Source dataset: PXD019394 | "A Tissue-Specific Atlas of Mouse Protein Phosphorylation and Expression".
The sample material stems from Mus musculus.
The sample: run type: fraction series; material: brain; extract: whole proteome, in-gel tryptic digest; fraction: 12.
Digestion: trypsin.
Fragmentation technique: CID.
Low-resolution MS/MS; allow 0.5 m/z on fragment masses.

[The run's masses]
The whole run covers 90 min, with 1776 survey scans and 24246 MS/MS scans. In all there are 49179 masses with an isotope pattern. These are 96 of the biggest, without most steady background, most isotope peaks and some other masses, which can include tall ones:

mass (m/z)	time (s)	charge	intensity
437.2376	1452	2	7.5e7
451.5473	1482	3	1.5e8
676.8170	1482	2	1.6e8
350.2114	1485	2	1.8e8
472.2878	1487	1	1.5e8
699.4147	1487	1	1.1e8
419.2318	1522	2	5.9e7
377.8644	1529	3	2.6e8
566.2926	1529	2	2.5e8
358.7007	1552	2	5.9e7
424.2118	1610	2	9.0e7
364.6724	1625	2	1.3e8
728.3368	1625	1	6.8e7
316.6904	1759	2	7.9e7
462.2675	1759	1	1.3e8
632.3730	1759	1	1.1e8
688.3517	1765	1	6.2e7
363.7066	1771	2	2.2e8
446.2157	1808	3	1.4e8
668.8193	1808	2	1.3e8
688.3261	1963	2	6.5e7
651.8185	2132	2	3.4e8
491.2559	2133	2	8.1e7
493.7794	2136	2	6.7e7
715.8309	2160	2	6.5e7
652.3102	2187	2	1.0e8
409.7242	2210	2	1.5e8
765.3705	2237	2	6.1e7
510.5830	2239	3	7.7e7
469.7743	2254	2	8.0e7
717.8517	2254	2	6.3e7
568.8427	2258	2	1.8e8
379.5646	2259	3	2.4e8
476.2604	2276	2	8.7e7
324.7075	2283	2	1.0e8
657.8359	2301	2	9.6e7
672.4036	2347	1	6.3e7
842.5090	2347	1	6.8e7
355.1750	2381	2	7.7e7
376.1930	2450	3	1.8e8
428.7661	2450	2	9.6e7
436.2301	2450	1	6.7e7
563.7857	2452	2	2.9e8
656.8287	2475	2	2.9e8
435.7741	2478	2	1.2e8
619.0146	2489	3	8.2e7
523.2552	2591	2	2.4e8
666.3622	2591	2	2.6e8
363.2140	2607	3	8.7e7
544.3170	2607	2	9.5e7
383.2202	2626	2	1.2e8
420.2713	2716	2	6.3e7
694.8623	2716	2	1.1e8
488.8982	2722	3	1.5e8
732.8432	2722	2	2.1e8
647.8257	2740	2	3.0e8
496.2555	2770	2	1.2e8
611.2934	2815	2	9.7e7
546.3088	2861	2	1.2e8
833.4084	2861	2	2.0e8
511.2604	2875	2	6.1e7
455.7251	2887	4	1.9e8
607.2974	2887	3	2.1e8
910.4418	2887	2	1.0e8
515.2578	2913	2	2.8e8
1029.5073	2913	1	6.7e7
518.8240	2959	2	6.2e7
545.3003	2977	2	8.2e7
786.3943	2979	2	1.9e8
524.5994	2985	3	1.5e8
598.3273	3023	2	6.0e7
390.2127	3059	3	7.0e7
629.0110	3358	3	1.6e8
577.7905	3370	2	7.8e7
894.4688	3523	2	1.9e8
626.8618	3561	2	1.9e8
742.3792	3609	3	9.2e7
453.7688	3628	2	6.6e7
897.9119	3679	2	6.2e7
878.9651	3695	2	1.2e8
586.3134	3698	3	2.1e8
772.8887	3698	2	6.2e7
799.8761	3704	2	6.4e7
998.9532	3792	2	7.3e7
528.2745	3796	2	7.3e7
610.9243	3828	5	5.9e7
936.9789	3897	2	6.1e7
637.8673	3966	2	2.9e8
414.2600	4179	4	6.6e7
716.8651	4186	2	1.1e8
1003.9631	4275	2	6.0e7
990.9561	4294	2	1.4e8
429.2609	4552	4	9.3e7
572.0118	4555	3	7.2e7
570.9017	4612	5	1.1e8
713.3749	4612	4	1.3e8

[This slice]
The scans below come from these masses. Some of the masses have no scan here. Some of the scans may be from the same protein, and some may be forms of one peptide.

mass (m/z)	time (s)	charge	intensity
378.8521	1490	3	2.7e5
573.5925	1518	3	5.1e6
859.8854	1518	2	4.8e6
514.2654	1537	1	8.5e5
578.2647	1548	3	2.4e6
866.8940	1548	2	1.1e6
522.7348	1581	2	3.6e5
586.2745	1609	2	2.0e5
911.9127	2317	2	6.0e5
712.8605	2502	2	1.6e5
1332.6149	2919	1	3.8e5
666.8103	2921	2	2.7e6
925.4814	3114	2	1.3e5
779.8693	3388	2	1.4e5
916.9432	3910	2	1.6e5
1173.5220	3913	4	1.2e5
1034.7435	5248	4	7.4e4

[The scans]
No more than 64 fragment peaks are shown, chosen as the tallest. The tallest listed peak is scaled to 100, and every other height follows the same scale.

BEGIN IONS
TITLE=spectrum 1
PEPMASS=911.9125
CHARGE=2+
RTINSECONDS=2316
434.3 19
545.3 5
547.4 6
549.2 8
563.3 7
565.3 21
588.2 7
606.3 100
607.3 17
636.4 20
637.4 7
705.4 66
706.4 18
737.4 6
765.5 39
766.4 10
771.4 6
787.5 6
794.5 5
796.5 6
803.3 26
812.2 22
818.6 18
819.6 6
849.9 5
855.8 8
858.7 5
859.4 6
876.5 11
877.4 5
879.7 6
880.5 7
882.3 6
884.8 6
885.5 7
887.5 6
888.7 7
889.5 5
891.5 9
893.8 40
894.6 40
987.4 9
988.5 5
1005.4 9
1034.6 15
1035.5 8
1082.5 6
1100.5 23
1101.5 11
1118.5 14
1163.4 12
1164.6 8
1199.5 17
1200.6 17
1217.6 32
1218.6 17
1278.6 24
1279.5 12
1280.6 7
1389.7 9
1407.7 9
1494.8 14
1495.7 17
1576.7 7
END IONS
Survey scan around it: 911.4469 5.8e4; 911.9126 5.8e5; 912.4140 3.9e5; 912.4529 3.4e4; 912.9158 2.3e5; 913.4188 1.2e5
Marked peaks: {"y4": 434.3, "b5": 545.3, "y5": 549.2, "y6-H2O": 588.2, "y6": 606.3, "y6 isotope": 607.3, "y7": 705.4, "y7 isotope": 706.4, "b7-H2O": 771.4, "y8": 818.6, "y8 isotope": 819.6, "y9-H2O": 887.5, "b9-H2O": 987.4, "b9": 1005.4, "y10": 1034.6, "y10 isotope": 1035.5, "b10-H2O": 1100.5, "b10": 1118.5, "b11-H2O": 1199.5, "b11": 1217.6, "b11 isotope": 1218.6, "y12": 1278.6, "y12 isotope": 1279.5, "b13": 1389.7, "y13": 1407.7, "y14": 1494.8}
Call: ISQSEDEESIVGDGETK
Est. probability: 99%
Source protein: Stannin (Snn, P61807)

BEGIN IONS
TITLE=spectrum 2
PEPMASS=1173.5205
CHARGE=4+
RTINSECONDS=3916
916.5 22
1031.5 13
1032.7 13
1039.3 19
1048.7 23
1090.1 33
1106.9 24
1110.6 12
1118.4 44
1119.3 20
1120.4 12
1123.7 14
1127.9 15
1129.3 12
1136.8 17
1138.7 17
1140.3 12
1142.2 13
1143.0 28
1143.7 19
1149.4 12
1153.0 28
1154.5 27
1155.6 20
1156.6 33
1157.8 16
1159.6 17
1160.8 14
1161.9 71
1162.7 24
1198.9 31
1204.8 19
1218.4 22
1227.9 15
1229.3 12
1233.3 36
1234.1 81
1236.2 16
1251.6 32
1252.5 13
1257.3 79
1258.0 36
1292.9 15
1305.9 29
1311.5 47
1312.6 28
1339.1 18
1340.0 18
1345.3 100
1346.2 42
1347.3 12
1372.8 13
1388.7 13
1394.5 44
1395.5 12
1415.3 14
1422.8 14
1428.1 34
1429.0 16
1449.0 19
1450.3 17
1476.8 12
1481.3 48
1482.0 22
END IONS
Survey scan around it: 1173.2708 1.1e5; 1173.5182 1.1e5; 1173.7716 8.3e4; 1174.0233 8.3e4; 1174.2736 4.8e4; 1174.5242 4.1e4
Marked peaks: {"y27+++": 1090.1, "y30+++": 1161.9, "y32+++": 1233.3, "y34+++": 1311.5, "y35+++": 1345.3, "b25++": 1415.3, "y38+++": 1481.3}
Call: FTC[Carbamidomethyl]TFTYASQGGTNEQWQM[Oxidation]SLGTSEDSQHFTC[Carbamidomethyl]TIWRPQGK selected as M+2
Est. probability: 35%
Close rivals: FTC[Carbamidomethyl]TFTYASQGGTNEQWQM[Oxidation]SLGTSEDSQHFTC[Carbamidomethyl]TIWRPQ[Deamidated]GK selected as M+1, probability 15%; FTC[Carbamidomethyl]TFTYASQGGTNEQWQM[Oxidation]SLGTSEDSQ[Deamidated]HFTC[Carbamidomethyl]TIWRPQGK selected as M+1, probability 10%
Source protein: Myeloid-derived growth factor (Mydgf, Q9CPT4), if the peptide is right

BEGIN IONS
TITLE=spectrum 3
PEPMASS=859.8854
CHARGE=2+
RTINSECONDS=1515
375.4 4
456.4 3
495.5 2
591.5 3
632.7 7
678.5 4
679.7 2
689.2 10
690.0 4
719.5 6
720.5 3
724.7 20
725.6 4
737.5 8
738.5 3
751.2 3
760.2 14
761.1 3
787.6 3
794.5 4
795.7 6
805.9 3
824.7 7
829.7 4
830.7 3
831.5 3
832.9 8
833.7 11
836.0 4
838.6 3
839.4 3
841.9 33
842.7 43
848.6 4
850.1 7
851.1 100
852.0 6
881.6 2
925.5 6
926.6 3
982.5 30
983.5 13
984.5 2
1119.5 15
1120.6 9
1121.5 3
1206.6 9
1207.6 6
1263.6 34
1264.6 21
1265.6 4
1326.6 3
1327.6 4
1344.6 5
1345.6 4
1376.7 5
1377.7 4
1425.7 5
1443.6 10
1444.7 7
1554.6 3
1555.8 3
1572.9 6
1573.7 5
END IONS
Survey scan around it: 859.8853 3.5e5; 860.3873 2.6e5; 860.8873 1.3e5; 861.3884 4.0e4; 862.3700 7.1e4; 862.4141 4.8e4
Marked peaks: {"y3": 375.4, "b5": 456.4, "y5": 591.5, "y6": 678.5, "y6 isotope": 679.7, "y13++": 689.2, "b8-H2O": 719.5, "b8-H2O isotope": 720.5, "y14++": 724.7, "b8": 737.5, "b8 isotope": 738.5, "y15++": 760.2, "b9": 794.5, "y7": 838.6, "prec-H2O++": 851.1, "b10": 881.6, "y8": 925.5, "y8 isotope": 926.6, "y9": 982.5, "y9 isotope": 983.5, "y10": 1119.5, "y10 isotope": 1120.6, "y11": 1206.6, "y11 isotope": 1207.6, "y12": 1263.6, "y12 isotope": 1264.6, "b14-H2O": 1326.6, "b14": 1344.6, "b14 isotope": 1345.6, "y13": 1376.7, "y13 isotope": 1377.7, "b15-H2O": 1425.7, "b15": 1443.6, "b15 isotope": 1444.7, "b16-H2O": 1554.6, "b16-H2O isotope": 1555.8}
Call: EAAALGSHGSC[Carbamidomethyl]SSEVEK
Est. probability: 99%
Source protein: V-type proton ATPase subunit G 1 (Atp6v1g1, Q9CR51)

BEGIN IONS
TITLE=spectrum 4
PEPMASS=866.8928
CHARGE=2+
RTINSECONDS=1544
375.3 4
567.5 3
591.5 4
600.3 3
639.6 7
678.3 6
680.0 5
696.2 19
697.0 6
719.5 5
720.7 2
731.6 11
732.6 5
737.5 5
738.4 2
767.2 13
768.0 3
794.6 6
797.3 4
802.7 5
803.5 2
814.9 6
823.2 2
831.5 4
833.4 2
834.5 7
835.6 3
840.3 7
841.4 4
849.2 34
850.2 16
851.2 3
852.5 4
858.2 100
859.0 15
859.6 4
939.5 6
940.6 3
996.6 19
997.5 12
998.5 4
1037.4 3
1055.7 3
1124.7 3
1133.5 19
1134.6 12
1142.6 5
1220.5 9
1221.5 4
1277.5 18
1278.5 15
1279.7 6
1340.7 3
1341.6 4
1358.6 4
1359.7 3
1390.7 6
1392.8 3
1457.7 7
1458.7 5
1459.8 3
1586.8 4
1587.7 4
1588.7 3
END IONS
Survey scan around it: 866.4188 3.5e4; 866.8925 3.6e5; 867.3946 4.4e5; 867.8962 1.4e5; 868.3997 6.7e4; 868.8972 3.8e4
Relative to scan 3, the neutral mass is about 14.01 Da heavier. Recurring here: that scan's b8, b9, y3, y5 and y6. Moved by the same mass: that scan's b14 to 1358.6, b15 to 1457.7, y7 to 852.5, y8 to 939.5, y9 to 996.6.
Marked peaks: {"y3": 375.3, "y10++": 567.5, "y5": 591.5, "b7": 600.3, "y12++": 639.6, "y6": 678.3, "y13++": 696.2, "b8-H2O": 719.5, "y14++": 731.6, "b8": 737.5, "b8 isotope": 738.4, "y15++": 767.2, "b9": 794.6, "y7-H2O": 834.5, "y7": 852.5, "prec-H2O++": 858.2, "y8": 939.5, "y8 isotope": 940.6, "y9": 996.6, "y9 isotope": 997.5, "b11-H2O": 1037.4, "b12-H2O": 1124.7, "y10": 1133.5, "y10 isotope": 1134.6, "b12": 1142.6, "y11": 1220.5, "y11 isotope": 1221.5, "y12": 1277.5, "y12 isotope": 1278.5, "b14-H2O": 1340.7, "b14": 1358.6, "b14 isotope": 1359.7, "y13": 1390.7, "b15": 1457.7, "b15 isotope": 1458.7}
Call: EAAALGSHGSC[Propionamide]SSEVEK
Est. probability: 90%
Source protein: V-type proton ATPase subunit G 1 (Atp6v1g1, Q9CR51)

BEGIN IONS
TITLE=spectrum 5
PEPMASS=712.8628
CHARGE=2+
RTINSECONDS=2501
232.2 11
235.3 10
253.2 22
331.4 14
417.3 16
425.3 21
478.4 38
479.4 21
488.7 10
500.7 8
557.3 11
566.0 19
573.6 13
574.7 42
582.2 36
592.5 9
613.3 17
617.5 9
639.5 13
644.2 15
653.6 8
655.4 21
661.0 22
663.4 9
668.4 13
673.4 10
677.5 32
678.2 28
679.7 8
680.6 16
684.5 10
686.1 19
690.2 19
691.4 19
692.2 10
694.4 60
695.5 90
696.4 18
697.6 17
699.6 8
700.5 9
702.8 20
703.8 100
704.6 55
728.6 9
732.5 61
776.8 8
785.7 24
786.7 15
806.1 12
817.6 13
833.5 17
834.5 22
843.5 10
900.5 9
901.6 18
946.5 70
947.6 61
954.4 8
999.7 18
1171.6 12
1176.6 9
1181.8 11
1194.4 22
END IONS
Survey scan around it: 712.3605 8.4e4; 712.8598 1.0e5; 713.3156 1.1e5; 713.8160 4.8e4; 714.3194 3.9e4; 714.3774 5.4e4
Marked peaks: {"y2": 253.2, "b3": 425.3, "y4": 478.4, "y10++": 582.2, "b5": 639.5, "prec-H2O++": 703.8, "y6": 728.6, "y7": 785.7, "y7 isotope": 786.7, "b7": 833.5, "y8": 900.5, "b8": 946.5, "y9": 999.7, "b10": 1171.6}
Call: NFYVDGHIPKPH selected as M+1
Est. probability: 99%
Source protein: Ferredoxin-2, mitochondrial (Fdx2, Q9CPW2)

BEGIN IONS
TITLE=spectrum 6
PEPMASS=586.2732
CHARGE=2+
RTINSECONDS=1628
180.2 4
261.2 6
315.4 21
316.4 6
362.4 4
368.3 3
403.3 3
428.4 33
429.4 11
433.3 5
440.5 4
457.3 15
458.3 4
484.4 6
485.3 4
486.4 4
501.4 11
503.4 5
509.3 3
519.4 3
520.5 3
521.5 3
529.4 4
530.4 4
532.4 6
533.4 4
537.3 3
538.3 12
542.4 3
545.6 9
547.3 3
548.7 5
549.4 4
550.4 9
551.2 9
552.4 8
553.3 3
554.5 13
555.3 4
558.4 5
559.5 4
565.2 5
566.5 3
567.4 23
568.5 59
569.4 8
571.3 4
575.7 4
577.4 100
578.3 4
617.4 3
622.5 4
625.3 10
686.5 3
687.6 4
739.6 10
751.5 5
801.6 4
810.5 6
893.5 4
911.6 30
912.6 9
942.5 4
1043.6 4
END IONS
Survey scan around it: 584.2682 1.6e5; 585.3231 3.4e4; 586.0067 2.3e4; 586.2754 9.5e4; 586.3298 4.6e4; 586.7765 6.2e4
Marked peaks: {"b2": 261.2, "b3": 362.4, "b4": 433.3, "b5-H2O": 529.4, "y5": 538.3, "b5": 547.3, "prec-H2O++": 577.4, "b6-NH3": 617.4, "y6": 625.3, "y7": 739.6, "y8": 810.5, "y9-H2O": 893.5, "y9": 911.6, "y9 isotope": 912.6, "b9-NH3": 942.5}
Call: LM[Oxidation]TANSPEVHG
Est. probability: 99%
Source protein: Stannin (Snn, P61807)

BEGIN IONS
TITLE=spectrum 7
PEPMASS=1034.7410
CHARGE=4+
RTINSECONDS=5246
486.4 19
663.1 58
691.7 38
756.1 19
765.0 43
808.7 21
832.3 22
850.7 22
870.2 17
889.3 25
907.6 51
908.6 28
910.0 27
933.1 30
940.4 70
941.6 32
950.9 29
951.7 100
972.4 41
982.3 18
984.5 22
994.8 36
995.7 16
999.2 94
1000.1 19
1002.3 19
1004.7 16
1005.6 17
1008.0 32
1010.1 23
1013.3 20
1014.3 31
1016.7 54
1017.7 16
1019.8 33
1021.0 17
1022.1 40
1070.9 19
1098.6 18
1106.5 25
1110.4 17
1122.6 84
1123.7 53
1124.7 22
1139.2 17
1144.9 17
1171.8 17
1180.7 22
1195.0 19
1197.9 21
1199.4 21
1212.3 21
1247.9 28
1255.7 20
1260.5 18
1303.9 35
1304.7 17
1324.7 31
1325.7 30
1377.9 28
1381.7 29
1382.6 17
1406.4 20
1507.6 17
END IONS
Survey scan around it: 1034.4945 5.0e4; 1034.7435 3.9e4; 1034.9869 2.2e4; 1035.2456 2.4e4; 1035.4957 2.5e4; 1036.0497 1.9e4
Marked peaks: {"b4": 486.4, "y12++": 663.1, "y14++": 765.0, "b9": 907.6, "b9 isotope": 908.6, "y8": 940.4, "y10": 1098.6, "y20++": 1106.5, "b12": 1122.6, "b12 isotope": 1123.7, "b24++": 1247.9, "y12": 1324.7, "y12 isotope": 1325.7, "b26++": 1377.9, "y13": 1381.7, "y13 isotope": 1382.6, "b27++ or y25-H2O++": 1406.4, "y27++": 1507.6}
Call: LQEDPPAGVSGAPSENNIM[Oxidation]VWN[Deamidated]AVIFGPEGTPFEDGTFK selected as M+1
Est. probability: 55%
Close rivals: LQEDPPAGVSGAPSEN[Deamidated]NIM[Oxidation]VWNAVIFGPEGTPFEDGTFK selected as M+1, probability 15%; LQEDPPAGVSGAPSENN[Deamidated]IM[Oxidation]VWNAVIFGPEGTPFEDGTFK selected as M+1, probability 15%; LQEDPPAGVSGAPSENNIM[Oxidation]VWNAVIFGPEGTPFEDGTFK selected as M+2, probability 5%
Source protein: Ubiquitin-conjugating enzyme E2 A (Ube2a, Q9Z255)

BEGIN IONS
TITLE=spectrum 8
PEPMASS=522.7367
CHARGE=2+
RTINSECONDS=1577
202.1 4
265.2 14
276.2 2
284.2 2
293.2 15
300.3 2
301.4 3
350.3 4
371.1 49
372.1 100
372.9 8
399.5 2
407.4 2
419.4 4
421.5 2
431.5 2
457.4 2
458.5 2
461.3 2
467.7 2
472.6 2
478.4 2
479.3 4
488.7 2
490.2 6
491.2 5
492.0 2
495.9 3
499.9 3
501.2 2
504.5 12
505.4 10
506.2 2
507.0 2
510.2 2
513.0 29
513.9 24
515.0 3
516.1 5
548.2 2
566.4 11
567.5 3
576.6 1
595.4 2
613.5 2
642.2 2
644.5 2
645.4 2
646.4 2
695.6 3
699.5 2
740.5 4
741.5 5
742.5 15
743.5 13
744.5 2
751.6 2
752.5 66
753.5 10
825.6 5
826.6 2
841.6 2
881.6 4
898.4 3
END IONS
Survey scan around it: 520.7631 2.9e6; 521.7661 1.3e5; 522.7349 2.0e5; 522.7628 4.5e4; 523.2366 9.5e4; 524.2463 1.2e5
Marked peaks: {"a2": 265.2, "b2": 293.2, "b3": 350.3, "y4": 419.4, "b4": 479.3, "y5": 566.4, "y5 isotope": 567.5, "y6": 695.6, "y7": 752.5, "y7 isotope": 753.5, "y8": 881.6, "b8": 898.4}
Call: YEGEFSQGK
Est. probability: 99%
Source protein: MORN repeat-containing protein 4 (Morn4, Q6PGF2)

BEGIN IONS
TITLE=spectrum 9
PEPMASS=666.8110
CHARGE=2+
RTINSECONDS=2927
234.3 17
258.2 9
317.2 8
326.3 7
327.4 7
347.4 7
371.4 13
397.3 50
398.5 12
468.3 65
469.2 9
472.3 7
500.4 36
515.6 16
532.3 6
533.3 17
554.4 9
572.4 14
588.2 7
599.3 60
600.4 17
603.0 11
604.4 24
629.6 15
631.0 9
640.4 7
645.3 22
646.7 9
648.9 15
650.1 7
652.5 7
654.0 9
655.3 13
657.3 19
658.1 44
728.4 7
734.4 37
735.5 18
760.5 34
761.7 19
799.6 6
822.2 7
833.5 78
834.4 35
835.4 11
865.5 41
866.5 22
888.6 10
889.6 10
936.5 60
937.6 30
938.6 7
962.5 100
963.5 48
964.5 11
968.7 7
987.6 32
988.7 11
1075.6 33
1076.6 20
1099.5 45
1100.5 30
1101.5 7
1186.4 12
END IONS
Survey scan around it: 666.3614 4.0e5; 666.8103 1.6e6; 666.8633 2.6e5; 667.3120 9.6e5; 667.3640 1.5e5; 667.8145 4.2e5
Marked peaks: {"y2": 234.3, "b3": 258.2, "y3": 397.3, "y3 isotope": 398.5, "y4": 468.3, "y4 isotope": 469.2, "a5": 472.3, "b5": 500.4, "y5": 599.3, "y5 isotope": 600.4, "y10++": 603.0, "y11-H2O++": 629.6, "b6-H2O": 645.3, "y6-H2O": 652.5, "prec-H2O++": 658.1, "b7": 734.4, "b7 isotope": 735.5, "y7": 833.5, "y7 isotope": 834.4, "b8": 865.5, "b8 isotope": 866.5, "b9": 936.5, "b9 isotope": 937.6, "y8": 962.5, "y8 isotope": 963.5, "y9": 1075.6, "y9 isotope": 1076.6, "b10": 1099.5, "b10 isotope": 1100.5}
Call: GAEIEYAMAYSK
Est. probability: 99%
Source protein: Myeloid-derived growth factor (Mydgf, Q9CPT4)

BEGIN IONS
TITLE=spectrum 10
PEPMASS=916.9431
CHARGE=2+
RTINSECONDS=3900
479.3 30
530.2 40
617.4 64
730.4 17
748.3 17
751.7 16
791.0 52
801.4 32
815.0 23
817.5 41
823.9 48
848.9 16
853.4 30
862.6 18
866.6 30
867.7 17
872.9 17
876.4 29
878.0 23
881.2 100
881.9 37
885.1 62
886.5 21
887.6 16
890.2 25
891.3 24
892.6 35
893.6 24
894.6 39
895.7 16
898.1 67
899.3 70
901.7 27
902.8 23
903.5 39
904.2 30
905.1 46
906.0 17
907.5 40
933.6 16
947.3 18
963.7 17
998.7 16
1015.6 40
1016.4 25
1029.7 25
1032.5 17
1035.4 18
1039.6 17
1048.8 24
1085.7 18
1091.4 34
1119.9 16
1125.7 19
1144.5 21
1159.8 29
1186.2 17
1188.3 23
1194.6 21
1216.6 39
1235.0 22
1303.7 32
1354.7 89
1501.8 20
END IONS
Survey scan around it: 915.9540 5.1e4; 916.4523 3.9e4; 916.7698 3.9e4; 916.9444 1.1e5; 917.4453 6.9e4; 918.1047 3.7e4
Marked peaks: {"b4": 479.3, "y4": 530.2, "y5": 617.4, "y6": 730.4, "y13++": 751.7, "y7": 801.4, "prec-H2O++": 907.5, "y9": 1029.7, "b9": 1032.5, "y10": 1144.5, "b11": 1216.6, "b12": 1303.7, "y12": 1354.7, "y13": 1501.8}
Call: M[Oxidation]LAM[Oxidation]PLDLDALSPEER
Est. probability: 99%
Source protein: Large ribosomal subunit protein mL55 (Mrpl55, Q9CZ83)

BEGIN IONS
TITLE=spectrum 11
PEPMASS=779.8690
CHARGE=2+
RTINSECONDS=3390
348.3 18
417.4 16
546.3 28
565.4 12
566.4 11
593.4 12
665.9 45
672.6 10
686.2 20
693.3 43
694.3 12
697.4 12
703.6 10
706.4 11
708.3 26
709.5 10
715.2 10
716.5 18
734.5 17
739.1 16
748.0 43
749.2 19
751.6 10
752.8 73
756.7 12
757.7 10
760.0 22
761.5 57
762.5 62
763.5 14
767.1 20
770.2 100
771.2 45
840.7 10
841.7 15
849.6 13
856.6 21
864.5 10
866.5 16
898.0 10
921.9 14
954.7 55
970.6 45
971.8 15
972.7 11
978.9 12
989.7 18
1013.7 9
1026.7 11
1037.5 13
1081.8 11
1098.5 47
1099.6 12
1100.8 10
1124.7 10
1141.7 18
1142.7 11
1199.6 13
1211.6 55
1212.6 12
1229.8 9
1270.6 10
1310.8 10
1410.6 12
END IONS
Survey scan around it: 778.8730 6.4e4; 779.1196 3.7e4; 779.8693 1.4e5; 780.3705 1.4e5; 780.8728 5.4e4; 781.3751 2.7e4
Marked peaks: {"b3": 348.3, "y3": 417.4, "y4": 546.3, "y5": 693.3, "y5 isotope": 694.3, "b6": 703.6, "y6": 856.6, "b7": 866.5, "y7": 970.6, "b8": 1013.7, "y8": 1098.5, "y8 isotope": 1099.6, "b9-H2O": 1124.7, "y9": 1211.6, "y9 isotope": 1212.6, "b10": 1270.6, "y10": 1310.8}
Call: M[Oxidation]TVLQNYFEQNR
Est. probability: 99%
Source protein: V-type proton ATPase subunit G 1 (Atp6v1g1, Q9CR51)

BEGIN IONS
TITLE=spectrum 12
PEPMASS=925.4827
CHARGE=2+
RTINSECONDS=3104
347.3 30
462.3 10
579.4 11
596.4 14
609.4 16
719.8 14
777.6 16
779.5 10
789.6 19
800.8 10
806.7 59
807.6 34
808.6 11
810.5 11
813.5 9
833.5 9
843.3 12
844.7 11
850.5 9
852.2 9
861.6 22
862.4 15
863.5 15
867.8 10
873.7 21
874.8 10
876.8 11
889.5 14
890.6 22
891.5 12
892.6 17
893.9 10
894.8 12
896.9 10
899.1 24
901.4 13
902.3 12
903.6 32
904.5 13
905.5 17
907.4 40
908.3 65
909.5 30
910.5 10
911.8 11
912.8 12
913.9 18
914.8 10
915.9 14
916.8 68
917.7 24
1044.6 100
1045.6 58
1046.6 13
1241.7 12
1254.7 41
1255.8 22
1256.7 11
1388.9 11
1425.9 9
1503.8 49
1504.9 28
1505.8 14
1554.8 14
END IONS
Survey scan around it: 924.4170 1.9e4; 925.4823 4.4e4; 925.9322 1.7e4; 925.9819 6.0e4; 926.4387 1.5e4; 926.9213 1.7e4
Marked peaks: {"y3": 347.3, "y4": 462.3, "b6-NH3 or y10++": 579.4, "b6": 596.4, "y5": 609.4, "y14++": 777.6, "b8-NH3": 789.6, "b8": 806.7, "b8 isotope": 807.6, "y7-NH3": 833.5, "y7": 850.5, "y16++": 861.6, "b9": 903.6, "b9 isotope": 904.5, "prec-H2O++": 916.8, "y9": 1044.6, "y9 isotope": 1045.6, "b12": 1241.7, "y11": 1254.7, "y11 isotope": 1255.8, "b13": 1388.9, "y13": 1425.9, "b14": 1503.8, "b14 isotope": 1504.9}
Call: KPAQGNPLPPQIFN[Deamidated]GDR
Est. probability: 99%
Source protein: SH3 domain-binding glutamic acid-rich-like protein 2 (Sh3bgrl2, Q8BG73)

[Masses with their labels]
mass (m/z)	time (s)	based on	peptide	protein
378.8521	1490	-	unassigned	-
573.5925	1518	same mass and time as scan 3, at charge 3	EAAALGSHGSC[Carbamidomethyl]SSEVEK	Atp6v1g1
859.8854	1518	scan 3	EAAALGSHGSC[Carbamidomethyl]SSEVEK	Atp6v1g1
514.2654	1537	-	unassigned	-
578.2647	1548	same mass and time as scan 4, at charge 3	EAAALGSHGSC[Propionamide]SSEVEK	Atp6v1g1
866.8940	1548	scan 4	EAAALGSHGSC[Propionamide]SSEVEK	Atp6v1g1
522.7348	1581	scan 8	YEGEFSQGK	Morn4
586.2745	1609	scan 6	LM[Oxidation]TANSPEVHG	Snn
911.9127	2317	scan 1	ISQSEDEESIVGDGETK	Snn
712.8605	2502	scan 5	NFYVDGHIPKPH selected as M+1	Fdx2
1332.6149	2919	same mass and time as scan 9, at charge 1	GAEIEYAMAYSK	Mydgf
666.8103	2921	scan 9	GAEIEYAMAYSK	Mydgf
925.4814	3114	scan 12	KPAQGNPLPPQIFN[Deamidated]GDR	Sh3bgrl2
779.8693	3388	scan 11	M[Oxidation]TVLQNYFEQNR	Atp6v1g1
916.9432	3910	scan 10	M[Oxidation]LAM[Oxidation]PLDLDALSPEER	Mrpl55
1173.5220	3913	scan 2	FTC[Carbamidomethyl]TFTYASQGGTNEQWQM[Oxidation]SLGTSEDSQHFTC[Carbamidomethyl]TIWRPQGK selected as M+2 (only a guess)	Mydgf, if the peptide is right
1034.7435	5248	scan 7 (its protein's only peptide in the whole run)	LQEDPPAGVSGAPSENNIM[Oxidation]VWN[Deamidated]AVIFGPEGTPFEDGTFK selected as M+1 (uncertain)	Ube2a (rests on one peptide)

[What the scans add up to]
- Scans 1 and 6: 2 peptides of Stannin (Snn, P61807). These scans cover residues 41-57 and 78-88 of its 88 residues.
- Scans 3, 4 and 11: 2 peptides of V-type proton ATPase subunit G 1 (Atp6v1g1, Q9CR51). These scans cover residues 59-75 and 81-92 of its 118 residues.